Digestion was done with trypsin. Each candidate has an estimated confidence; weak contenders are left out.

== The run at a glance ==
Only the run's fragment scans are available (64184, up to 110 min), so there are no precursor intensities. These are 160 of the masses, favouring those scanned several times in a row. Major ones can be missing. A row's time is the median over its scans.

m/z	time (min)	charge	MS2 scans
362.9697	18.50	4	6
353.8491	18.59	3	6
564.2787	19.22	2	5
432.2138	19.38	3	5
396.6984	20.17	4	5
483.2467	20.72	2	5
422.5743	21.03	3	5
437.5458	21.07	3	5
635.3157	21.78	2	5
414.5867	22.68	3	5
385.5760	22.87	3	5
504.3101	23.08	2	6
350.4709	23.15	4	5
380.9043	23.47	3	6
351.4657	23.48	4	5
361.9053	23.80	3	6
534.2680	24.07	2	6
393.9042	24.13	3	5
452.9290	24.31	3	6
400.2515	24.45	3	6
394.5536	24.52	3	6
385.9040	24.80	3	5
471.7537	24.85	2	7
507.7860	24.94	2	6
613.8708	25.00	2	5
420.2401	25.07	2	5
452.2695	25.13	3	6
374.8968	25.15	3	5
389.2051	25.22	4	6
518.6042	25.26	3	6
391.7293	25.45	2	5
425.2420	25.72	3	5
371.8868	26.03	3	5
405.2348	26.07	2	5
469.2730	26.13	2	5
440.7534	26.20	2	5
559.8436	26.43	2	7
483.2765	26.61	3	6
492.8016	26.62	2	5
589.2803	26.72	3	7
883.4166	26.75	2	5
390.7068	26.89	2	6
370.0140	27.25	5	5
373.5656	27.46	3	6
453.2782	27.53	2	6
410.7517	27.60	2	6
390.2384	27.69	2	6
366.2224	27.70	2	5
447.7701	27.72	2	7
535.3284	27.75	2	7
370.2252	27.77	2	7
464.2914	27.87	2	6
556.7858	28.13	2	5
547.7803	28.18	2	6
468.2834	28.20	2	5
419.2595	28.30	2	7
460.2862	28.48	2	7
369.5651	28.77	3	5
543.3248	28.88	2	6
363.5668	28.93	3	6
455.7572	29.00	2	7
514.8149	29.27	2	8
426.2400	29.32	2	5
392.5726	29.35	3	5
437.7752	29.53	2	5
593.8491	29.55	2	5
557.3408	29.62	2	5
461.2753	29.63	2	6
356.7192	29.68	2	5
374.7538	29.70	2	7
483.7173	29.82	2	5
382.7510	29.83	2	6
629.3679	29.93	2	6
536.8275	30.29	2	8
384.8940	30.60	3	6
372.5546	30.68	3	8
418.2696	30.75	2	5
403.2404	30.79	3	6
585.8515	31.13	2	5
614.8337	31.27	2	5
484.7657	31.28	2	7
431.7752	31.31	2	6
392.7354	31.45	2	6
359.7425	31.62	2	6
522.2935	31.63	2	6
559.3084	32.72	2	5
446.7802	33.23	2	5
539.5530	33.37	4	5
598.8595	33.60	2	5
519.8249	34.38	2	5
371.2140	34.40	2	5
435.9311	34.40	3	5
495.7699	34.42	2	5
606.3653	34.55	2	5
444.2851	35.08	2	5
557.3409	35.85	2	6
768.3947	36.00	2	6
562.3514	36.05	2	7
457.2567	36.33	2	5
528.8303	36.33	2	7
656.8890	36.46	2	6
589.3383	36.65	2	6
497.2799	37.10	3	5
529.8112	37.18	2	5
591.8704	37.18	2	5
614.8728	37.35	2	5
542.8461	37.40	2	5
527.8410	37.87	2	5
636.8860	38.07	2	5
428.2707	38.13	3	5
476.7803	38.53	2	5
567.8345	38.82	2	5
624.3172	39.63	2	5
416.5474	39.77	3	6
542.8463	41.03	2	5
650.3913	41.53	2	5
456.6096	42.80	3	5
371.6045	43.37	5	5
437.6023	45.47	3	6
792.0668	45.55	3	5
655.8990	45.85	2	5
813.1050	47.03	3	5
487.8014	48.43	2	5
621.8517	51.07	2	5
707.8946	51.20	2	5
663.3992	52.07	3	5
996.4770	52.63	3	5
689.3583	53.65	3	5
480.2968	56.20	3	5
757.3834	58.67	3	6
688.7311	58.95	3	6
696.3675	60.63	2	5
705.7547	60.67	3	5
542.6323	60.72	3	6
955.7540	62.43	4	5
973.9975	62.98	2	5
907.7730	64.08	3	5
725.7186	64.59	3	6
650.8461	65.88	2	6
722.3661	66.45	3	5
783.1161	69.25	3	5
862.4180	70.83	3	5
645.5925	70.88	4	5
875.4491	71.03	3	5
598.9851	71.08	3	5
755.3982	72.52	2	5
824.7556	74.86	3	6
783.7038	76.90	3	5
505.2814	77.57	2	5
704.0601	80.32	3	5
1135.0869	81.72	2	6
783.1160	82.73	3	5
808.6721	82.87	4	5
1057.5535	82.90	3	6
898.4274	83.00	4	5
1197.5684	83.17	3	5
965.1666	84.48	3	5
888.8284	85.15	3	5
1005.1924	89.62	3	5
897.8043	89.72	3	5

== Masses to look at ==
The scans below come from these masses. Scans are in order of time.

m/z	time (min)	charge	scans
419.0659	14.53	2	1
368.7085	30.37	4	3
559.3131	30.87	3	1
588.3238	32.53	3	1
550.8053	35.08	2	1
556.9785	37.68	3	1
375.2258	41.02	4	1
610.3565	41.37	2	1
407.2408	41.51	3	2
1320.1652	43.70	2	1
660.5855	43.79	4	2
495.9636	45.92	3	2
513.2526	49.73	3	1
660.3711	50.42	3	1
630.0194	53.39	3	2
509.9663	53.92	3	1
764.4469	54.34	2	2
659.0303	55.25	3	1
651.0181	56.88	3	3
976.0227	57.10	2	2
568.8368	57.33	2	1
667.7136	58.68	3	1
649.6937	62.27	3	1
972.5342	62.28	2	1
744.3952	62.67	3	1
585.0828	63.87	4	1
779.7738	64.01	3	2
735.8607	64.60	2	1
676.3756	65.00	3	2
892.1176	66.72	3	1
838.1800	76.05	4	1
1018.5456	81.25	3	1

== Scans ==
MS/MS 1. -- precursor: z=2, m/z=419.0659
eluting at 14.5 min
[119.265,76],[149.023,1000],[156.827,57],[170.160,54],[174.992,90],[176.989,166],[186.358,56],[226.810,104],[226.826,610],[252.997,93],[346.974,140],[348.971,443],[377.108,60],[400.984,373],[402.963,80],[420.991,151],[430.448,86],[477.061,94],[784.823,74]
Identified fragments: nothing assigned
Best hit: no peptide assigned

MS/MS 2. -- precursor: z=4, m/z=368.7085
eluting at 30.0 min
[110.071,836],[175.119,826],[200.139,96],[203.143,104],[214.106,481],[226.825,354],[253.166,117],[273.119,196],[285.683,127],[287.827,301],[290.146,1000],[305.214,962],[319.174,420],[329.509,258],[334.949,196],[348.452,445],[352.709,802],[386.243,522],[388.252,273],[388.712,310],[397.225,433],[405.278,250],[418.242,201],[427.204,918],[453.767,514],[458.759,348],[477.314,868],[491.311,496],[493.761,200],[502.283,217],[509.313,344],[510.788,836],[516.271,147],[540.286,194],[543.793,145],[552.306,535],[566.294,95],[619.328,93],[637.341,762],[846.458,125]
Identified fragments:
| m/z | ion |
|---|---|
| 175.119 | y1 +R |
| 290.146 | y2 +D |
| 427.204 | y3 +H |
| 214.106 | y3^2+ |
| 540.286 | y4 +L |
| 637.341 | y5 +P |
| 319.174 | y5^2+ |
| 397.225 | y6^2+ +R |
| 453.767 | y7^2+ +I |
| 510.788 | y8^2+ +N |
| 566.294 | b2 +[TMTpro]-M[Oxidation]N |
| 418.242 | b4^2+ +IR |
| 273.119 | y2-17 |
| 619.328 | y5-18 |
| 388.712 | y6-17^2+ |
| 352.709 | prec-64^4+ |
| 110.071 | immonium H |
| 305.214 | intact tag |
Best hit: [TMTpro]-M[Oxidation]NIRPLHDR
Estimated confidence: very high

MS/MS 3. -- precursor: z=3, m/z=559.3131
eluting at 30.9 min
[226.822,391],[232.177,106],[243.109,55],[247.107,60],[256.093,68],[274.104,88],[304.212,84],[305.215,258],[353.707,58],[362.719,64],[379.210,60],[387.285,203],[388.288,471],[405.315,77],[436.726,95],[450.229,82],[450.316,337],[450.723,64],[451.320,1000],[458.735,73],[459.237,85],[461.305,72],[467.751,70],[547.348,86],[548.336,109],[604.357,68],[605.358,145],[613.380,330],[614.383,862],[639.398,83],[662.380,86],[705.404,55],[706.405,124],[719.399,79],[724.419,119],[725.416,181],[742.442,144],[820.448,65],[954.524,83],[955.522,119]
Identified fragments:
| m/z | ion |
|---|---|
| 451.320 | y1 +K[TMTpro] |
| 614.383 | y2 +Y |
| 742.442 | y3 +Q |
| 274.104 | b3 +TGD |
| 706.405 | b4 +K[TMTpro] |
| 353.707 | b4^2+ |
| 820.448 | b5 +N |
| 467.751 | b6^2+ +N |
| 725.416 | y3-17 |
| 256.093 | b3-18 |
| 459.237 | b6-17^2+ |
| 243.109 | NQ internal |
| 548.336 | DK[TMTpro] internal |
| 605.358 | GDK[TMTpro] internal |
| 662.380 | DK[TMTpro]N internal |
| 719.399 | GDK[TMTpro]N internal |
| 305.215 | intact tag |
Best hit: TGDK[TMTpro]NNQYK[TMTpro]
Estimated confidence: very high

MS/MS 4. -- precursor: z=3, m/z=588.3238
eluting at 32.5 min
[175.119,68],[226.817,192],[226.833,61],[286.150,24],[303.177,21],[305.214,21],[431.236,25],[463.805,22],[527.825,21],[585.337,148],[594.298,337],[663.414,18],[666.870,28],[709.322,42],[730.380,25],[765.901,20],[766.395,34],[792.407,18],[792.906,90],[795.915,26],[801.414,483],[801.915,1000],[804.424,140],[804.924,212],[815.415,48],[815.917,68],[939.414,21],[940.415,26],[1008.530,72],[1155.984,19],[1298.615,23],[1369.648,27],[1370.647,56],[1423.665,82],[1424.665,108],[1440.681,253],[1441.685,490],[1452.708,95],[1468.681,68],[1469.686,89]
Identified fragments:
| m/z | ion |
|---|---|
| 175.119 | y1 +R |
| 303.177 | y3 +GA |
| 431.236 | y4 +Q |
| 594.298 | y5 +Y |
| 709.322 | y6 +D |
| 939.414 | y8 +TE |
| 527.825 | b4^2+ |
| 585.337 | b5^2+ +D |
| 666.870 | b6^2+ +Y |
| 286.150 | y3-17 |
| 305.214 | intact tag |
Best hit: [TMTpro]-SK[TMTpro]TEDYQGAR
Estimated confidence: very high

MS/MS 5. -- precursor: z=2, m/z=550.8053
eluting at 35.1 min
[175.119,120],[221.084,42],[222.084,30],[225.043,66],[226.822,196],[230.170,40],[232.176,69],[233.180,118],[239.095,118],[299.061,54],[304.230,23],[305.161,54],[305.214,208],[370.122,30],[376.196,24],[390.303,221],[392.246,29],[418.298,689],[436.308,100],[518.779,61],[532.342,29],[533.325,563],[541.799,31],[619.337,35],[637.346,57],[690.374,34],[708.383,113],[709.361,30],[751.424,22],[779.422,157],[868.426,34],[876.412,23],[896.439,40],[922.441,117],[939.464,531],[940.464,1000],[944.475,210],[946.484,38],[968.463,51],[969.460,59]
Identified fragments:
| m/z | ion |
|---|---|
| 175.119 | y1 +R |
| 709.361 | y7 |
| 392.246 | b1 +[TMTpro]-S |
| 637.346 | b4 +GTS |
| 708.383 | b5 +A |
| 779.422 | b6 +A |
| 305.161 | y2-17 |
| 376.196 | y3-17 |
| 619.337 | b4-18 |
| 690.374 | b5-18 |
| 751.424 | a6 |
| 541.799 | prec-18^2+ |
| 305.214 | intact tag |
Best hit: [TMTpro]-SGTSAAFR
Estimated confidence: high

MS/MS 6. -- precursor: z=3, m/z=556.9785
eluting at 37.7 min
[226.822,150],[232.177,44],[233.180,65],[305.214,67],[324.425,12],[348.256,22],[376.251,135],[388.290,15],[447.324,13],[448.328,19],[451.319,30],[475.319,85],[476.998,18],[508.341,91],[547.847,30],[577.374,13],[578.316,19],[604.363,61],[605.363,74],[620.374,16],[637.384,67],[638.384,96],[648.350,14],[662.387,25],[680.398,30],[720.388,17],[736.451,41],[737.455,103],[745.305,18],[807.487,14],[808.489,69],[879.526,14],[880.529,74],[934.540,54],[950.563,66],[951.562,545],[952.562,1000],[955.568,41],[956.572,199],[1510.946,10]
Identified fragments: nothing assigned
Best hit: unassigned

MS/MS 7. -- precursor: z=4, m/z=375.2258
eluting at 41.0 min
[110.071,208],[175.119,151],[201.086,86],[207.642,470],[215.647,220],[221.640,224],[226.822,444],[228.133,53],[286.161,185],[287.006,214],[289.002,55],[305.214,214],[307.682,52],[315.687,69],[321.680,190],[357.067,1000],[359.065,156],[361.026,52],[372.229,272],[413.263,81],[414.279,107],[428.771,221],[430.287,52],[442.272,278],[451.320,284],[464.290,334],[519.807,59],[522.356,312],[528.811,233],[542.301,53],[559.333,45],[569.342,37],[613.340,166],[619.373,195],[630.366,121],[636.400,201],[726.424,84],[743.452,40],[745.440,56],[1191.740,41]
Identified fragments:
| m/z | ion |
|---|---|
| 175.119 | y1 +R |
| 430.287 | y3 +VR |
| 215.647 | y3^2+ |
| 559.333 | y4 +E |
| 630.366 | y5 +A |
| 315.687 | y5^2+ |
| 743.452 | y6 +I |
| 372.229 | y6^2+ |
| 428.771 | y7^2+ +L |
| 464.290 | y8^2+ +A |
| 528.811 | y9^2+ +E |
| 442.272 | b1 +[TMTpro]-H |
| 221.640 | b1^2+ |
| 286.161 | b2^2+ +E |
| 321.680 | b3^2+ +A |
| 413.263 | y3-17 |
| 542.301 | y4-17 |
| 613.340 | y5-17 |
| 726.424 | y6-17 |
| 519.807 | y9-18^2+ |
| 414.279 | a1 |
| 201.086 | EA internal |
| 110.071 | immonium H |
| 305.214 | intact tag |
Best hit: [TMTpro]-HEALIAEVRR
Estimated confidence: very high

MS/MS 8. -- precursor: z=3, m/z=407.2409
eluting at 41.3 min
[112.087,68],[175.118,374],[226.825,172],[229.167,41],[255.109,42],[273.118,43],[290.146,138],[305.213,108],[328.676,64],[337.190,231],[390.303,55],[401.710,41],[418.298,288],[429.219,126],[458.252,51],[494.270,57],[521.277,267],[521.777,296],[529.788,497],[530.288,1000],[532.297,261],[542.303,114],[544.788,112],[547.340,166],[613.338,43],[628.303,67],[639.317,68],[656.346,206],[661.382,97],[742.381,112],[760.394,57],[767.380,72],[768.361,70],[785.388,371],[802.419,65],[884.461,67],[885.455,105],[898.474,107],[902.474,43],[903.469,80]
Identified fragments:
| m/z | ion |
|---|---|
| 175.118 | y1 +R |
| 290.146 | y2 +D |
| 337.190 | y5^2+ +NLR |
| 802.419 | y6 +E |
| 401.710 | y6^2+ |
| 418.298 | b1 +[TMTpro]-L |
| 547.340 | b2 +E |
| 661.382 | b3 +N |
| 273.118 | y2-17 |
| 429.219 | y3-17 |
| 542.303 | y4-17 |
| 656.346 | y5-17 |
| 328.676 | y5-17^2+ |
| 785.388 | y6-17 |
| 390.303 | a1 |
| 112.087 | immonium R-17 |
| 305.213 | intact tag |
Best hit: [TMTpro]-LENLRDR
Estimated confidence: high

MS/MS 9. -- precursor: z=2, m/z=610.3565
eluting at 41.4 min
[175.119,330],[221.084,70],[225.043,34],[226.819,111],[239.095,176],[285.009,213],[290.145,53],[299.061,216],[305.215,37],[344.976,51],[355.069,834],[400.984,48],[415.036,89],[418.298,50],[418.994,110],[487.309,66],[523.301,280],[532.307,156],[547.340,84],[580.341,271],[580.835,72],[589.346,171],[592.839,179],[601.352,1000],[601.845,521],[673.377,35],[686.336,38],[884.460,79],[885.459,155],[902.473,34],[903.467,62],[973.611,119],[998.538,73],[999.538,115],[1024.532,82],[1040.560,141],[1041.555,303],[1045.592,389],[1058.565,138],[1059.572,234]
The same neutral mass as scan 8, in a different charge state and at about the same time. The peaks in common include scan 8's b1, b2, y1 and y2.
Identified fragments:
| m/z | ion |
|---|---|
| 175.119 | y1 +R |
| 290.145 | y2 +D |
| 673.377 | y5 +NLR |
| 418.298 | b1 +[TMTpro]-L |
| 547.340 | b2 +E |
| 1045.592 | b6 |
| 523.301 | b6^2+ |
| 601.352 | prec-18^2+ |
| 601.845 | prec-17^2+ |
| 305.215 | intact tag |
Best hit: [TMTpro]-LENLRDR
Estimated confidence: high

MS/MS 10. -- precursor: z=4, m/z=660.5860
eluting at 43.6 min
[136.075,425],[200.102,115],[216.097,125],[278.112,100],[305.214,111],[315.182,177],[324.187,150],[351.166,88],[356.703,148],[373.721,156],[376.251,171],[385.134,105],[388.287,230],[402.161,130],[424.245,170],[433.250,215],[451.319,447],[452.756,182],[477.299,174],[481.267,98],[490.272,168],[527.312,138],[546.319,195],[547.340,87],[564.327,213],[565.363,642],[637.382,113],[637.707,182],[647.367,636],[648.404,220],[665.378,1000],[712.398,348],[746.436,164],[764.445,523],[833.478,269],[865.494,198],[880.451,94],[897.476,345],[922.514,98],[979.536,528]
Identified fragments:
| m/z | ion |
|---|---|
| 451.319 | y1 +K[TMTpro] |
| 565.363 | y2 +N |
| 712.398 | y3 +M[Oxidation] |
| 356.703 | y3^2+ |
| 897.476 | y5 +GQ |
| 376.251 | b1 +[TMTpro]-A |
| 477.299 | b2 +T |
| 564.327 | b3 +S |
| 665.378 | b4 +T |
| 764.445 | b5 +V |
| 865.494 | b6 +T |
| 922.514 | b7 +G |
| 979.536 | b8 +G |
| 648.404 | y3-64 |
| 833.478 | y5-64 |
| 880.451 | y5-17 |
| 546.319 | b3-18 |
| 647.367 | b4-18 |
| 746.436 | b5-18 |
| 637.382 | a4 |
| 200.102 | AQ internal |
| 216.097 | QS internal |
| 278.112 | GGY internal |
| 402.161 | AQSD internal |
| 136.075 | immonium Y |
| 305.214 | intact tag |
Best hit: [TMTpro]-ATSTVTGGYAQSDAQGQM[Oxidation]NK[TMTpro]
Estimated confidence: very high

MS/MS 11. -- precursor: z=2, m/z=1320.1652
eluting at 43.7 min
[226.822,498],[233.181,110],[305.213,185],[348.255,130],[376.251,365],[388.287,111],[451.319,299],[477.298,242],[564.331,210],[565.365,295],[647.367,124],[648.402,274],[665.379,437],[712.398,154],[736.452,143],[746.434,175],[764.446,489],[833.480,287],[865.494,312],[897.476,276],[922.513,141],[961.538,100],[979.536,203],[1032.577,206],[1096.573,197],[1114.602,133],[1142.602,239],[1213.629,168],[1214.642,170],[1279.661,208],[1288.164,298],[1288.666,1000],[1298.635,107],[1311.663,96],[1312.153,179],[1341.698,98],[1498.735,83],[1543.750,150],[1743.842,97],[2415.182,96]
The same neutral mass as scan 10, in a different charge state and at about the same time. The peaks in common include scan 10's b5, b6, b7, b8, y1, y2, y3 and y5.
Identified fragments:
| m/z | ion |
|---|---|
| 451.319 | y1 +K[TMTpro] |
| 565.365 | y2 +N |
| 712.398 | y3 +M[Oxidation] |
| 897.476 | y5 +GQ |
| 1096.573 | y7 +AQ |
| 1298.635 | y9 +SD |
| 376.251 | b1 +[TMTpro]-A |
| 477.298 | b2 +T |
| 564.331 | b3 +S |
| 665.379 | b4 +T |
| 764.446 | b5 +V |
| 865.494 | b6 +T |
| 922.513 | b7 +G |
| 979.536 | b8 +G |
| 1142.602 | b9 +Y |
| 1213.629 | b10 +A |
| 1341.698 | b11 +Q |
| 1543.750 | b13 +SD |
| 648.402 | y3-64 |
| 833.480 | y5-64 |
| 961.538 | y6-64 |
| 1032.577 | y7-64 |
| 647.367 | b4-18 |
| 746.434 | b5-18 |
| 348.255 | a1 |
| 736.452 | a5 |
| 1114.602 | a9 |
| 1288.164 | prec-64^2+ |
| 1311.663 | prec-17^2+ |
| 305.213 | intact tag |
| 1214.642 | b10 M+1 |
| 1312.153 | prec-17^2+ M+1 |
Best hit: [TMTpro]-ATSTVTGGYAQSDAQGQM[Oxidation]NK[TMTpro]
Estimated confidence: very high

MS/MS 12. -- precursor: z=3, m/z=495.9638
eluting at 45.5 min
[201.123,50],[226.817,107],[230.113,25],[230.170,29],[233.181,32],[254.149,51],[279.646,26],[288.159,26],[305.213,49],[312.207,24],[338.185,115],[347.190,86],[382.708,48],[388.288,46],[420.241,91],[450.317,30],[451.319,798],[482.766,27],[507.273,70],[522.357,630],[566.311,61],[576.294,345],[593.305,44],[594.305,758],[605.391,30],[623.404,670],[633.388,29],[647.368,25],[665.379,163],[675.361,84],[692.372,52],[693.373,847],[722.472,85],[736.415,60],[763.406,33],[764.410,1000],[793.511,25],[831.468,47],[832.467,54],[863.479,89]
Identified fragments:
| m/z | ion |
|---|---|
| 451.319 | y1 +K[TMTpro] |
| 522.357 | y2 +A |
| 623.404 | y3 +T |
| 312.207 | y3^2+ |
| 722.472 | y4 +V |
| 793.511 | y5 +A |
| 420.241 | b1 +[TMTpro]-D |
| 507.273 | b2 +S |
| 594.305 | b3 +S |
| 693.373 | b4 +V |
| 764.410 | b5 +A |
| 863.479 | b6 +V |
| 605.391 | y3-18 |
| 576.294 | b3-18 |
| 675.361 | b4-18 |
| 566.311 | a3 |
| 665.379 | a4 |
| 736.415 | a5 |
| 201.123 | VT internal |
| 305.213 | intact tag |
Best hit: [TMTpro]-DSSVAVTAK[TMTpro]
Estimated confidence: very high

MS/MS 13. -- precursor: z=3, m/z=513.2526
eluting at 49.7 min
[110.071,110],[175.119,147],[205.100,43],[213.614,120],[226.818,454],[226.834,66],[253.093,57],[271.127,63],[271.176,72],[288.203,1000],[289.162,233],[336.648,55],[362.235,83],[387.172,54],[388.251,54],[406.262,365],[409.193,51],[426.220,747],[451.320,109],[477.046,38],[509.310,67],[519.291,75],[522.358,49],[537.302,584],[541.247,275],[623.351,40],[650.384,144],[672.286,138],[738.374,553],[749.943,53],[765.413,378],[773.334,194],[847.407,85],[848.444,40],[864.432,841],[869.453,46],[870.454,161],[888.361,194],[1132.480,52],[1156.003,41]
Identified fragments:
| m/z | ion |
|---|---|
| 175.119 | y1 +R |
| 289.162 | y3 +GG |
| 426.220 | y4 +H |
| 213.614 | y4^2+ |
| 541.247 | y5 +N[Deamidated] |
| 271.127 | y5^2+ |
| 672.286 | y6 +M |
| 336.648 | y6^2+ |
| 773.334 | y7 +T |
| 387.172 | y7^2+ |
| 888.361 | y8 +D |
| 1132.480 | y10 +ML |
| 406.262 | b1 +[TMTpro]-T |
| 537.302 | b2 +M |
| 650.384 | b3 +L |
| 765.413 | b4 +D |
| 409.193 | y4-17 |
| 205.100 | y4-17^2+ |
| 519.291 | b2-18 |
| 848.444 | b5-18 |
| 509.310 | a2 |
| 253.093 | N[Deamidated]H internal |
| 110.071 | immonium H |
Best hit: [TMTpro]-TMLDTMN[Deamidated]HGGR
Estimated confidence: very high

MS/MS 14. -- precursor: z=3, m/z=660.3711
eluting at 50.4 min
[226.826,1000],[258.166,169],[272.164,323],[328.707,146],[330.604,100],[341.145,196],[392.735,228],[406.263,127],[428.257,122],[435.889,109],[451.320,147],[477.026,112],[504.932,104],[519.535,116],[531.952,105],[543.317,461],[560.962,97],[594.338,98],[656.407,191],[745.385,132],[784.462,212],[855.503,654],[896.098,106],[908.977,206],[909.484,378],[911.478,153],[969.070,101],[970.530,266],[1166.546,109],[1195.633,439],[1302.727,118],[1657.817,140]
Identified fragments:
| m/z | ion |
|---|---|
| 855.503 | y8 |
| 428.257 | y8^2+ |
| 970.530 | y9 +D |
| 1195.633 | y11 +PQ |
| 406.263 | b1 +[TMTpro]-T |
| 543.317 | b2 +H |
| 272.164 | b2^2+ |
| 656.407 | b3 +L |
| 328.707 | b3^2+ |
| 784.462 | b4 +Q |
| 392.735 | b4^2+ |
| 341.145 | PQD internal |
Best hit: [TMTpro]-THLQPQDPTLAQAVR
Estimated confidence: high

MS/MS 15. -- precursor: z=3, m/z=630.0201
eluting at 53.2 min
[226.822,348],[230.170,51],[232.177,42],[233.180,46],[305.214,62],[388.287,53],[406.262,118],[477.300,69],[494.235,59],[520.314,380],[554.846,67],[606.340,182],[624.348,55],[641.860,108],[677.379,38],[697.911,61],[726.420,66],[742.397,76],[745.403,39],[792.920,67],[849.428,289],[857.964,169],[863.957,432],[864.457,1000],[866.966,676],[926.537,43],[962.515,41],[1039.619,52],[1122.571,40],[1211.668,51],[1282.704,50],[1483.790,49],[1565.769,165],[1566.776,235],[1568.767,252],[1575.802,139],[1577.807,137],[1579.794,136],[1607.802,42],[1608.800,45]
Identified fragments:
| m/z | ion |
|---|---|
| 494.235 | y4 |
| 926.537 | y5 +K[TMTpro] |
| 1039.619 | y6 +L |
| 520.314 | y6^2+ |
| 1211.668 | y8 +GD |
| 1282.704 | y9 +A |
| 641.860 | y9^2+ |
| 406.262 | b1 +[TMTpro]-T |
| 477.300 | b2 +A |
| 606.340 | b3 +E |
| 677.379 | b4 +A |
| 849.428 | b6 +GD |
| 962.515 | b7 +L |
| 697.911 | b8^2+ +K[TMTpro] |
| 726.420 | b9^2+ +G |
| 624.348 | prec-17^3+ |
| 305.214 | intact tag |
Best hit: [TMTpro]-TAEAGDLK[TMTpro]GFDR
Estimated confidence: very high

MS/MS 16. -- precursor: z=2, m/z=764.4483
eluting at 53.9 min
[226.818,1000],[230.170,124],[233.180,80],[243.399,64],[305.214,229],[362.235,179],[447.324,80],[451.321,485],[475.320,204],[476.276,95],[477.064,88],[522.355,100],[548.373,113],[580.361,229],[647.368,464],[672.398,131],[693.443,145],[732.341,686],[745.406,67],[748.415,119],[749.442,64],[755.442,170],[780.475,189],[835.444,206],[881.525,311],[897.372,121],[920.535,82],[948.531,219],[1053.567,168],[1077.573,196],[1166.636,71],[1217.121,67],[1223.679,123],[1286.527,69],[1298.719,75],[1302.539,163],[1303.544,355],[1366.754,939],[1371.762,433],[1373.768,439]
Identified fragments:
| m/z | ion |
|---|---|
| 451.321 | y1 +K[TMTpro] |
| 580.361 | y2 +E |
| 693.443 | y3 +I |
| 780.475 | y4 +S |
| 881.525 | y5 +T |
| 1053.567 | y7 +GD |
| 362.235 | b1 +[TMTpro]-G |
| 475.320 | b2 +I |
| 647.368 | b4 +GD |
| 748.415 | b5 +T |
| 835.444 | b6 +S |
| 948.531 | b7 +I |
| 1077.573 | b8 +E |
| 447.324 | a2 |
| 920.535 | a7 |
| 755.442 | prec-18^2+ |
| 305.214 | intact tag |
Best hit: [TMTpro]-GIGDTSIEK[TMTpro]
Estimated confidence: very high

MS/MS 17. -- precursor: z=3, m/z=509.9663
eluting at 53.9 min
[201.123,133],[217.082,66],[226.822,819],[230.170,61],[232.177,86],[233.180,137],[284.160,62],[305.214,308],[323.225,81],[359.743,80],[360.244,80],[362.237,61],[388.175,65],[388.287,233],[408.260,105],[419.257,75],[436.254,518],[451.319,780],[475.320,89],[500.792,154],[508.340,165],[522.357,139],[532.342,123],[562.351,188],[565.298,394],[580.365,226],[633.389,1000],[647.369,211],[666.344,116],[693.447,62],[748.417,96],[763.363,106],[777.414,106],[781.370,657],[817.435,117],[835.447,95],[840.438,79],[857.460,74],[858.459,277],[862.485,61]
Same neutral mass as scan 16, at another charge and at about the same time. Recurring here: that scan's b1, b2, b4, b5, b6, y1, y2 and y3.
Identified fragments:
| m/z | ion |
|---|---|
| 451.319 | y1 +K[TMTpro] |
| 580.365 | y2 +E |
| 693.447 | y3 +I |
| 362.237 | b1 +[TMTpro]-G |
| 475.320 | b2 +I |
| 532.342 | b3 +G |
| 647.369 | b4 +D |
| 748.417 | b5 +T |
| 835.447 | b6 +S |
| 562.351 | y2-18 |
| 817.435 | b6-18 |
| 305.214 | intact tag |
Best hit: [TMTpro]-GIGDTSIEK[TMTpro]
Estimated confidence: very high

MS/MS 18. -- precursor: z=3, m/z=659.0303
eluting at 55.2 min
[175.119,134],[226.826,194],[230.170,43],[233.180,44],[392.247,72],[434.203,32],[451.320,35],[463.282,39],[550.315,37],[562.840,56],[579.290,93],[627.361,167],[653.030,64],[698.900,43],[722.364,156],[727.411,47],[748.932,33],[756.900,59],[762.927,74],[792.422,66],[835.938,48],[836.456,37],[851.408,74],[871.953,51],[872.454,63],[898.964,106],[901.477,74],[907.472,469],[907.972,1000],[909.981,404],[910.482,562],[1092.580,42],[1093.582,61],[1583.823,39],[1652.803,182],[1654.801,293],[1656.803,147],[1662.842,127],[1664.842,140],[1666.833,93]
Identified fragments:
| m/z | ion |
|---|---|
| 175.119 | y1 +R |
| 579.290 | y5 |
| 562.840 | y7^2+ +LK[TMTpro] |
| 627.361 | y8^2+ +E |
| 756.900 | y11^2+ +SGD |
| 1583.823 | y12 +A |
| 792.422 | y12^2+ |
| 392.247 | b1 +[TMTpro]-S |
| 463.282 | b2 +A |
| 550.315 | b3 +S |
| 722.364 | b5 +GD |
| 851.408 | b6 +E |
| 698.900 | b8^2+ +LK[TMTpro] |
| 727.411 | b9^2+ +G |
| 762.927 | b10^2+ +A |
| 836.456 | b11^2+ +F |
| 434.203 | y3-17 |
| 653.030 | prec-18^3+ |
Best hit: [TMTpro]-SASGDELK[TMTpro]GAFER
Estimated confidence: very high

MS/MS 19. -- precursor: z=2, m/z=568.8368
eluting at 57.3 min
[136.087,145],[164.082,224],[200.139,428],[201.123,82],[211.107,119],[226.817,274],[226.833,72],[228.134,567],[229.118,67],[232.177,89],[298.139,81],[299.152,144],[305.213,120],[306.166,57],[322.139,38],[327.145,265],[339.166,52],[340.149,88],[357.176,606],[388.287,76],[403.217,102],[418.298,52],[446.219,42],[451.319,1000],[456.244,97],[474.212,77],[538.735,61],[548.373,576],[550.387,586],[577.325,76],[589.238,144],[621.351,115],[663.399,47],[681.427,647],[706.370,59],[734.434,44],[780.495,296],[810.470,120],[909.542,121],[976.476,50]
Identified fragments:
| m/z | ion |
|---|---|
| 451.319 | y1 +K[TMTpro] |
| 550.387 | y2 +V |
| 681.427 | y3 +M |
| 780.495 | y4 +V |
| 909.542 | y5 +E |
| 228.134 | b2 +NL |
| 357.176 | b3 +E |
| 456.244 | b4 +V |
| 211.107 | b2-17 |
| 339.166 | b3-18 |
| 340.149 | b3-17 |
| 200.139 | a2 |
| 201.123 | EV-28 internal |
| 229.118 | EV internal |
| 305.213 | intact tag |
Best hit: NLEVMVK[TMTpro]
Estimated confidence: very high

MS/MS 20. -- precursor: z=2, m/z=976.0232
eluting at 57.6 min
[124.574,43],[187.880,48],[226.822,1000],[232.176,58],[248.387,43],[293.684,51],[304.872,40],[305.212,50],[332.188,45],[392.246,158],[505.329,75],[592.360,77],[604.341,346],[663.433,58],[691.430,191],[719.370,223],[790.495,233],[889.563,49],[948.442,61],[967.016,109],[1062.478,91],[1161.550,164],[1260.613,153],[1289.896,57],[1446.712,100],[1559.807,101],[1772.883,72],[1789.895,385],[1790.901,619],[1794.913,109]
Identified fragments:
| m/z | ion |
|---|---|
| 604.341 | y6 |
| 719.370 | y7 +D |
| 948.442 | y9 +ND |
| 1062.478 | y10 +N |
| 1161.550 | y11 +V |
| 1260.613 | y12 +V |
| 1446.712 | y14 +SV |
| 1559.807 | y15 +I |
| 392.246 | b1 +[TMTpro]-S |
| 505.329 | b2 +I |
| 592.360 | b3 +S |
| 691.430 | b4 +V |
| 790.495 | b5 +V |
| 889.563 | b6 +V |
| 663.433 | a4 |
| 967.016 | prec-18^2+ |
| 305.212 | intact tag |
Best hit: [TMTpro]-SISVVVNNDDATTGVR
Estimated confidence: very high

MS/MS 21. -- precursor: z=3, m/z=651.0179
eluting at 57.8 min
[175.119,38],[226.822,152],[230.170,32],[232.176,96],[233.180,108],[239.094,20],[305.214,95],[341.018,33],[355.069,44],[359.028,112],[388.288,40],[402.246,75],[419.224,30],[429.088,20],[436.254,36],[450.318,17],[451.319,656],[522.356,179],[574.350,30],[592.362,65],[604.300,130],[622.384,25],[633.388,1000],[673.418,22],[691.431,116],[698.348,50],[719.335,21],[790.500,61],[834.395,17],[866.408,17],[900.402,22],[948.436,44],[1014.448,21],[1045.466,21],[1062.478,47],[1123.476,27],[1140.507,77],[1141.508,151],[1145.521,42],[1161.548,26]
The same neutral mass as scan 20, at another charge and at about the same time. Shared peaks include scan 20's b3, b4, b5, y9, y10 and y11.
Identified fragments:
| m/z | ion |
|---|---|
| 175.119 | y1 +R |
| 834.395 | y8 |
| 948.436 | y9 +N |
| 1062.478 | y10 +N |
| 1161.548 | y11 +V |
| 592.362 | b3 +[TMTpro]-SIS |
| 691.431 | b4 +V |
| 790.500 | b5 +V |
| 574.350 | b3-18 |
| 673.418 | b4-18 |
| 305.214 | intact tag |
Best hit: [TMTpro]-SISVVVNNDDATTGVR
Estimated confidence: high

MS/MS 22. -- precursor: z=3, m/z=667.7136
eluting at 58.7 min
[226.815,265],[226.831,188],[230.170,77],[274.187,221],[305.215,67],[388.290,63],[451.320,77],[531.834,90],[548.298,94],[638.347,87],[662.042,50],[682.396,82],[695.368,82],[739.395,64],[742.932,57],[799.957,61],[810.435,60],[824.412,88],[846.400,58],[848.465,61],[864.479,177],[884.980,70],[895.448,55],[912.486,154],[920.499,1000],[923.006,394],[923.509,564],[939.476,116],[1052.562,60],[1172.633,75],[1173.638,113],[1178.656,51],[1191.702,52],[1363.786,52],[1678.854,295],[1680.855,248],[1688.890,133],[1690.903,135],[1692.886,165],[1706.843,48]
Identified fragments:
| m/z | ion |
|---|---|
| 274.187 | y2 +VR |
| 531.834 | y6^2+ |
| 1191.702 | y7 +E |
| 1363.786 | y9 +TA |
| 682.396 | y9^2+ |
| 638.347 | b3 +[TMTpro]-GFE |
| 739.395 | b4 +T |
| 810.435 | b5 +A |
| 939.476 | b6 +E |
| 1052.562 | b7 +I |
| 742.932 | b8^2+ +K[TMTpro] |
| 799.957 | b9^2+ +N |
| 864.479 | b10^2+ +E |
| 662.042 | prec-17^3+ |
| 305.215 | intact tag |
Best hit: [TMTpro]-GFETAEIK[TMTpro]NEVR
Estimated confidence: very high

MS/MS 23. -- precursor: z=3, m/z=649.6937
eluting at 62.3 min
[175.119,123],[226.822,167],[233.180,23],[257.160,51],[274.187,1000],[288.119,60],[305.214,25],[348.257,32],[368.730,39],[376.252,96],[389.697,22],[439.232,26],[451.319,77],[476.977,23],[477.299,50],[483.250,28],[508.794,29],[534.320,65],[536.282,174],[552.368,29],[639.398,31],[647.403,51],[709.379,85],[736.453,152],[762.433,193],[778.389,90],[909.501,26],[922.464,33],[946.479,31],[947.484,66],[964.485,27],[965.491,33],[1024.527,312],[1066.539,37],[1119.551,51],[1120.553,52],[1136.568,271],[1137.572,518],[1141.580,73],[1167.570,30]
Identified fragments:
| m/z | ion |
|---|---|
| 451.319 | y1 +K[TMTpro] |
| 552.368 | y2 +T |
| 639.398 | y3 +S |
| 736.453 | y4 +P |
| 368.730 | y4^2+ |
| 376.252 | b1 +[TMTpro]-A |
| 778.389 | b5 |
| 964.485 | b7 +VS |
| 946.479 | b7-18 |
| 348.257 | a1 |
| 305.214 | intact tag |
| 947.484 | b7-18 M+1 |
| 965.491 | b7 M+1 |
Best hit: [TMTpro]-ADSAEVSMIPSTK[TMTpro] selected as M+3
Estimated confidence: high

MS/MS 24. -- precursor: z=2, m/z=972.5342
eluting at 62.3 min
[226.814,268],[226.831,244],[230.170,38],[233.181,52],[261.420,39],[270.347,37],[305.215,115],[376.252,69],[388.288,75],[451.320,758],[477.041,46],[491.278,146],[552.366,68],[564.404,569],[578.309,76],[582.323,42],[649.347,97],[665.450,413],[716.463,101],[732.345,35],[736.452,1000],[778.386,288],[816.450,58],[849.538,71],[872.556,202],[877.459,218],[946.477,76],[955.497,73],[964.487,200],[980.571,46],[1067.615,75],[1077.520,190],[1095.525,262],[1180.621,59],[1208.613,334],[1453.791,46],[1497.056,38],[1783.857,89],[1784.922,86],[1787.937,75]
Identified fragments:
| m/z | ion |
|---|---|
| 451.320 | y1 +K[TMTpro] |
| 552.366 | y2 +T |
| 736.452 | y4 +PS |
| 849.538 | y5 +I |
| 980.571 | y6 +M |
| 1067.615 | y7 +S |
| 1453.791 | y11 |
| 376.252 | b1 +[TMTpro]-A |
| 491.278 | b2 +D |
| 578.309 | b3 +S |
| 649.347 | b4 +A |
| 778.386 | b5 +E |
| 877.459 | b6 +V |
| 964.487 | b7 +S |
| 1095.525 | b8 +M |
| 1208.613 | b9 +I |
| 946.477 | b7-18 |
| 1077.520 | b8-18 |
| 1180.621 | a9 |
| 305.215 | intact tag |
Best hit: [TMTpro]-ADSAEVSMIPSTK[TMTpro]
Estimated confidence: very high

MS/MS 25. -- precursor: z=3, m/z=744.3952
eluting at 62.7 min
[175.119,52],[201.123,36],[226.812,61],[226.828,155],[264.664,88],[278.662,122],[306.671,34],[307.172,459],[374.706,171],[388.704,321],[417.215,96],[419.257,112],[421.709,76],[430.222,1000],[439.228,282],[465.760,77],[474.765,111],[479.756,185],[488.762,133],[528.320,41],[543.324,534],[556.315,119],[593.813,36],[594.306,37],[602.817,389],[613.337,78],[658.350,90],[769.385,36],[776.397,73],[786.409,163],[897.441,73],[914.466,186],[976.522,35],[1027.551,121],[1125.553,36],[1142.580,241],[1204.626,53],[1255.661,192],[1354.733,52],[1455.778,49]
Identified fragments:
| m/z | ion |
|---|---|
| 175.119 | y1 +R |
| 543.324 | y5 |
| 658.350 | y6 +D |
| 786.409 | y7 +Q |
| 914.466 | y8 +Q |
| 1027.551 | y9 +I |
| 1142.580 | y10 +D |
| 1255.661 | y11 +L |
| 1354.733 | y12 +V |
| 1455.778 | y13 +T |
| 419.257 | b1 +[TMTpro]-N |
| 556.315 | b2 +H |
| 278.662 | b2^2+ |
| 613.337 | b3 +G |
| 307.172 | b3^2+ |
| 776.397 | b4 +Y |
| 388.704 | b4^2+ |
| 439.228 | b5^2+ +T |
| 976.522 | b6 +V |
| 488.762 | b6^2+ |
| 1204.626 | b8 +LD |
| 602.817 | b8^2+ |
| 769.385 | y7-17 |
| 897.441 | y8-17 |
| 1125.553 | y10-17 |
| 430.222 | b5-18^2+ |
| 479.756 | b6-18^2+ |
| 593.813 | b8-18^2+ |
| 594.306 | b8-17^2+ |
| 528.320 | a2 |
| 201.123 | TV internal |
Best hit: [TMTpro]-NHGYTVLDIQQDGPTIR
Estimated confidence: very high

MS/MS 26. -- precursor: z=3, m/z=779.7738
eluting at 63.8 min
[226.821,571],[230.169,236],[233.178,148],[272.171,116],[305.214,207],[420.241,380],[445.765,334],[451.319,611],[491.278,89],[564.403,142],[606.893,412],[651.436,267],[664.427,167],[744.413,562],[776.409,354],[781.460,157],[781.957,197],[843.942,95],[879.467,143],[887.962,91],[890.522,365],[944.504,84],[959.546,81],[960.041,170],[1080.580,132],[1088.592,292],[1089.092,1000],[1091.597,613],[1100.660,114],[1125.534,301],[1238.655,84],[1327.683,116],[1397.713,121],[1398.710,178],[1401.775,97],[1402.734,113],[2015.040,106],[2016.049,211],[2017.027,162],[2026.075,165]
Identified fragments:
| m/z | ion |
|---|---|
| 451.319 | y1 +K[TMTpro] |
| 564.403 | y2 +I |
| 651.436 | y3 +S |
| 606.893 | y5^2+ +K[TMTpro]E |
| 781.460 | y8^2+ +SFD |
| 959.546 | y12^2+ |
| 420.241 | b1 +[TMTpro]-D |
| 491.278 | b2 +A |
| 776.409 | b5 +GID |
| 1125.534 | b8 +SFD |
| 843.942 | b10^2+ +K[TMTpro]E |
| 305.214 | intact tag |
| 781.957 | y8^2+ M+1 |
| 960.041 | y12^2+ M+1 |
Best hit: [TMTpro]-DAGIDSFDK[TMTpro]ESIK[TMTpro]
Estimated confidence: very high

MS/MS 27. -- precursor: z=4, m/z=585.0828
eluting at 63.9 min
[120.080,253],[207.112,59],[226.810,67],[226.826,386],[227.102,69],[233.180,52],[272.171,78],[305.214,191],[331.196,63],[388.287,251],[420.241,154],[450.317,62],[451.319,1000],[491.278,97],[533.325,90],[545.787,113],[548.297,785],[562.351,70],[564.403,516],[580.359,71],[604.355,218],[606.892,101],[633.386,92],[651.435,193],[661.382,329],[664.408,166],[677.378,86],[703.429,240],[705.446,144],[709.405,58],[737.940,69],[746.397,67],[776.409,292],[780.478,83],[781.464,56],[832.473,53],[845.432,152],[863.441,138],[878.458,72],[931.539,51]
The same neutral mass as scan 26, in a different charge state and at about the same time. Shared peaks include that scan's b1, b2, b5, y1, y2, y3, y5^2+ and y8^2+.
Identified fragments:
| m/z | ion |
|---|---|
| 451.319 | y1 +K[TMTpro] |
| 564.403 | y2 +I |
| 651.435 | y3 +S |
| 780.478 | y4 +E |
| 606.892 | y5^2+ +K[TMTpro] |
| 664.408 | y6^2+ +D |
| 737.940 | y7^2+ +F |
| 781.464 | y8^2+ +S |
| 420.241 | b1 +[TMTpro]-D |
| 491.278 | b2 +A |
| 548.297 | b3 +G |
| 661.382 | b4 +I |
| 776.409 | b5 +D |
| 863.441 | b6 +S |
| 845.432 | b6-18 |
| 878.458 | b11-18^2+ |
| 633.386 | a4 |
| 562.351 | K[TMTpro]E internal |
| 677.378 | DK[TMTpro]E internal |
| 120.080 | immonium F |
| 305.214 | intact tag |
Best hit: [TMTpro]-DAGIDSFDK[TMTpro]ESIK[TMTpro]
Estimated confidence: very high

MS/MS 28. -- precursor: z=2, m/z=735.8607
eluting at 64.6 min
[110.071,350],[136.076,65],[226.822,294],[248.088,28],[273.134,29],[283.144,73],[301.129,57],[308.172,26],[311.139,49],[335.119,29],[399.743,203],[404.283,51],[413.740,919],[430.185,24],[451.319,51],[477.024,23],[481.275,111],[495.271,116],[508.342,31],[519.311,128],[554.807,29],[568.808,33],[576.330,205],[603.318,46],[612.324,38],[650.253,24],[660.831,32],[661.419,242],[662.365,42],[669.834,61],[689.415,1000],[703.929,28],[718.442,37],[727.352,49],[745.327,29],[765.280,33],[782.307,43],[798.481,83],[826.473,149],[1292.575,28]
Identified fragments:
| m/z | ion |
|---|---|
| 248.088 | y2 +DN |
| 335.119 | y3 +S |
| 782.307 | y6 +HYF |
| 404.283 | b1 +[TMTpro]-V |
| 519.311 | b2 +D |
| 576.330 | b3 +G |
| 689.415 | b4 +L |
| 826.473 | b5 +H |
| 413.740 | b5^2+ |
| 495.271 | b6^2+ +Y |
| 568.808 | b7^2+ +F |
| 612.324 | b8^2+ +S |
| 669.834 | b9^2+ +D |
| 765.280 | y6-17 |
| 603.318 | b8-18^2+ |
| 660.831 | b9-18^2+ |
| 661.419 | a4 |
| 798.481 | a5 |
| 727.352 | prec-17^2+ |
| 273.134 | HY-28 internal |
| 283.144 | YF-28 internal |
| 301.129 | HY internal |
| 308.172 | GLH internal |
| 311.139 | YF internal |
| 110.071 | immonium H |
| 136.076 | immonium Y |
Best hit: [TMTpro]-VDGLHYFSDN
Estimated confidence: very high

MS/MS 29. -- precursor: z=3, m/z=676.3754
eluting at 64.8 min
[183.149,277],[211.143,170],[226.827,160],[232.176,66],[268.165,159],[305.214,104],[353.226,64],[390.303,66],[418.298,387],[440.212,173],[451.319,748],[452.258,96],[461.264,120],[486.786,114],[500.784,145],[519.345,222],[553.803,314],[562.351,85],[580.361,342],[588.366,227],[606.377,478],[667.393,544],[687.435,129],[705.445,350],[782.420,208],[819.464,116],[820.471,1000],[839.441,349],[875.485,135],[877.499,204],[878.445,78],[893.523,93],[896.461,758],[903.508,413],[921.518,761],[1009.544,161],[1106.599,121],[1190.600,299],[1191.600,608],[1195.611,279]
Identified fragments:
| m/z | ion |
|---|---|
| 451.319 | y1 +K[TMTpro] |
| 580.361 | y2 +E |
| 667.393 | y3 +S |
| 782.420 | y4 +D |
| 839.441 | y5 +G |
| 896.461 | y6 +G |
| 1009.544 | y7 +L |
| 1106.599 | y8 +P |
| 553.803 | y8^2+ |
| 418.298 | b1 +[TMTpro]-I |
| 519.345 | b2 +T |
| 606.377 | b3 +S |
| 705.445 | b4 +V |
| 820.471 | b5 +D |
| 921.518 | b6 +T |
| 562.351 | y2-18 |
| 878.445 | y6-18 |
| 588.366 | b3-18 |
| 687.435 | b4-18 |
| 903.508 | b6-18 |
| 390.303 | a1 |
| 893.523 | a6 |
| 183.149 | PL-28 internal |
| 211.143 | PL internal |
| 268.165 | PLG internal |
| 440.212 | PLGGD internal |
| 305.214 | intact tag |
Best hit: [TMTpro]-ITSVDTPLGGDSEK[TMTpro]
Estimated confidence: very high

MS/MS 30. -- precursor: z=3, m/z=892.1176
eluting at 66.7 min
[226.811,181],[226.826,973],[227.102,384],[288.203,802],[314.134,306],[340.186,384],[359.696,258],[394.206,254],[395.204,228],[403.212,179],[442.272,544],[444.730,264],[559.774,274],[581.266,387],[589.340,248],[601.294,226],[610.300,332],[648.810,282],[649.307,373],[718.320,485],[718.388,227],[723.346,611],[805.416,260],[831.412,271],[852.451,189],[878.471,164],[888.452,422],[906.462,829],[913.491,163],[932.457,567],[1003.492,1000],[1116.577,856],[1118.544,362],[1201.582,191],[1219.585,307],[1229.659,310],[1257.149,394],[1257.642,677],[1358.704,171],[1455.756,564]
Identified fragments:
| m/z | ion |
|---|---|
| 395.204 | y3 +GYR |
| 581.266 | y5 +GE |
| 718.320 | y6 +H |
| 831.412 | y7 +I |
| 932.457 | y8 +T |
| 1003.492 | y9 +A |
| 1116.577 | y10 +I |
| 1229.659 | y11 +I |
| 1358.704 | y12 +E |
| 1455.756 | y13 +P |
| 442.272 | b1 +[TMTpro]-H |
| 589.340 | b2 +F |
| 718.388 | b3 +E |
| 359.696 | b3^2+ |
| 805.416 | b4 +S |
| 403.212 | b4^2+ |
| 906.462 | b5 +T |
| 1118.544 | b7 +PD |
| 559.774 | b7^2+ |
| 1219.585 | b8 +T |
| 610.300 | b8^2+ |
| 723.346 | b10^2+ +PE |
| 394.206 | b4-18^2+ |
| 888.452 | b5-18 |
| 444.730 | b5-18^2+ |
| 1201.582 | b8-18 |
| 601.294 | b8-18^2+ |
| 878.471 | a5 |
| 227.102 | PE internal |
| 314.134 | TPD internal |
| 340.186 | PEI internal |
Best hit: [TMTpro]-HFESTPDTPEIIATIHGEGYR
Estimated confidence: very high

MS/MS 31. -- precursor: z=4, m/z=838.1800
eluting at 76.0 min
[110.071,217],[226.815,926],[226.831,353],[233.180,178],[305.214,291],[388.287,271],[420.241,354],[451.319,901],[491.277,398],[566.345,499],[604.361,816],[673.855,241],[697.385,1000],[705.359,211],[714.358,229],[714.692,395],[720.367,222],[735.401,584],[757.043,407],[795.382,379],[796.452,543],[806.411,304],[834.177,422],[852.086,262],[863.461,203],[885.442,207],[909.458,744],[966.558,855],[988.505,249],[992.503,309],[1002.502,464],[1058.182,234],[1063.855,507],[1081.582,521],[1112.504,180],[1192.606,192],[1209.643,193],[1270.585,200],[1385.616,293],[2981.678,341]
Identified fragments:
| m/z | ion |
|---|---|
| 451.319 | y1 +K[TMTpro] |
| 566.345 | y2 +D |
| 697.385 | y3 +M |
| 796.452 | y4 +V |
| 966.558 | y6 +GL |
| 1081.582 | y7 +D |
| 1209.643 | y8 +Q |
| 673.855 | y9^2+ +H |
| 420.241 | b1 +[TMTpro]-D |
| 491.277 | b2 +A |
| 604.361 | b3 +L |
| 735.401 | b4 +M |
| 863.461 | b5 +Q |
| 992.503 | b6 +E |
| 1270.585 | b8 +YD |
| 1385.616 | b9 +D |
| 909.458 | b10^2+ +K[TMTpro] |
| 1002.502 | b11^2+ +W |
| 714.358 | b12^3+ +H |
| 757.043 | b13^3+ +Q |
| 795.382 | b14^3+ +D |
| 852.086 | b16^3+ +GL |
| 1192.606 | y8-17 |
| 110.071 | immonium H |
| 305.214 | intact tag |
| 714.692 | b12^3+ M+1 |
Best hit: [TMTpro]-DALMQEYDDK[TMTpro]WHQDGLVMDK[TMTpro]
Estimated confidence: very high

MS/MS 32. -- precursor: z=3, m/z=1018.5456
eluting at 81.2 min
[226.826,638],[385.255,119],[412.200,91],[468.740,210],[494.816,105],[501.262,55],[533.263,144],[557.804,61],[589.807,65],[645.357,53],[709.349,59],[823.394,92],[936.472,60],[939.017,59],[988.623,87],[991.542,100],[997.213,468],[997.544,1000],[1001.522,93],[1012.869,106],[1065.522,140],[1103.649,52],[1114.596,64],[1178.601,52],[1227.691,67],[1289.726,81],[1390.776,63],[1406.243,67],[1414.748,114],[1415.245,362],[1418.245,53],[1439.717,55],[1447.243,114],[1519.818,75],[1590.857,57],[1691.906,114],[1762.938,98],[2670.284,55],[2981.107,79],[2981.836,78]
Identified fragments:
| m/z | ion |
|---|---|
| 385.255 | y3 +PIR |
| 988.623 | y6 +NGK[TMTpro] |
| 494.816 | y6^2+ |
| 1103.649 | y7 +D |
| 1289.726 | y8 +W |
| 1390.776 | y9 +T |
| 1519.818 | y10 +E |
| 1590.857 | y11 +A |
| 1691.906 | y12 +T |
| 1762.938 | y13 +A |
| 709.349 | b3 +[TMTpro]-M[Oxidation]EQ |
| 823.394 | b4 +N |
| 936.472 | b5 +L |
| 1065.522 | b6 +E |
| 1178.601 | b7 +L |
| 1001.522 | b6-64 |
| 1227.691 | b8-64 |
| 997.213 | prec-64^3+ |
| 1012.869 | prec-17^3+ |
| 997.544 | prec-64^3+ M+1 |
Best hit: [TMTpro]-M[Oxidation]EQNLELLATAETWDNGK[TMTpro]PIR
Estimated confidence: very high

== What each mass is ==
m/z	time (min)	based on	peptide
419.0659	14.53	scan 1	unassigned
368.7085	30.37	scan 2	[TMTpro]-M[Oxidation]NIRPLHDR
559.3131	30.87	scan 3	TGDK[TMTpro]NNQYK[TMTpro]
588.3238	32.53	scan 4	[TMTpro]-SK[TMTpro]TEDYQGAR
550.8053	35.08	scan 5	[TMTpro]-SGTSAAFR
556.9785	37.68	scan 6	unassigned
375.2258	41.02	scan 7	[TMTpro]-HEALIAEVRR
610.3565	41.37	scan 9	[TMTpro]-LENLRDR
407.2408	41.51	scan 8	[TMTpro]-LENLRDR
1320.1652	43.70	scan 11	[TMTpro]-ATSTVTGGYAQSDAQGQM[Oxidation]NK[TMTpro]
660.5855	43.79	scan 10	[TMTpro]-ATSTVTGGYAQSDAQGQM[Oxidation]NK[TMTpro]
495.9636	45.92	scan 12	[TMTpro]-DSSVAVTAK[TMTpro]
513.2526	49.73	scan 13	[TMTpro]-TMLDTMN[Deamidated]HGGR
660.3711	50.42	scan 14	[TMTpro]-THLQPQDPTLAQAVR
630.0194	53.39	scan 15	[TMTpro]-TAEAGDLK[TMTpro]GFDR
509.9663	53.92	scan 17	[TMTpro]-GIGDTSIEK[TMTpro]
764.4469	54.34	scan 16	[TMTpro]-GIGDTSIEK[TMTpro]
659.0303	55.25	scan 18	[TMTpro]-SASGDELK[TMTpro]GAFER
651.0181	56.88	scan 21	[TMTpro]-SISVVVNNDDATTGVR
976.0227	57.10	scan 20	[TMTpro]-SISVVVNNDDATTGVR
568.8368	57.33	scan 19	NLEVMVK[TMTpro]
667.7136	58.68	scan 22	[TMTpro]-GFETAEIK[TMTpro]NEVR
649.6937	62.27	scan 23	[TMTpro]-ADSAEVSMIPSTK[TMTpro] selected as M+3
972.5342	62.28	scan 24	[TMTpro]-ADSAEVSMIPSTK[TMTpro]
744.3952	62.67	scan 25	[TMTpro]-NHGYTVLDIQQDGPTIR
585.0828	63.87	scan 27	[TMTpro]-DAGIDSFDK[TMTpro]ESIK[TMTpro]
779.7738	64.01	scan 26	[TMTpro]-DAGIDSFDK[TMTpro]ESIK[TMTpro]
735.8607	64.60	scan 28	[TMTpro]-VDGLHYFSDN
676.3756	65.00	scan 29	[TMTpro]-ITSVDTPLGGDSEK[TMTpro]
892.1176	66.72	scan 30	[TMTpro]-HFESTPDTPEIIATIHGEGYR
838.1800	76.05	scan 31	[TMTpro]-DALMQEYDDK[TMTpro]WHQDGLVMDK[TMTpro]
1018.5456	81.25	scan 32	[TMTpro]-M[Oxidation]EQNLELLATAETWDNGK[TMTpro]PIR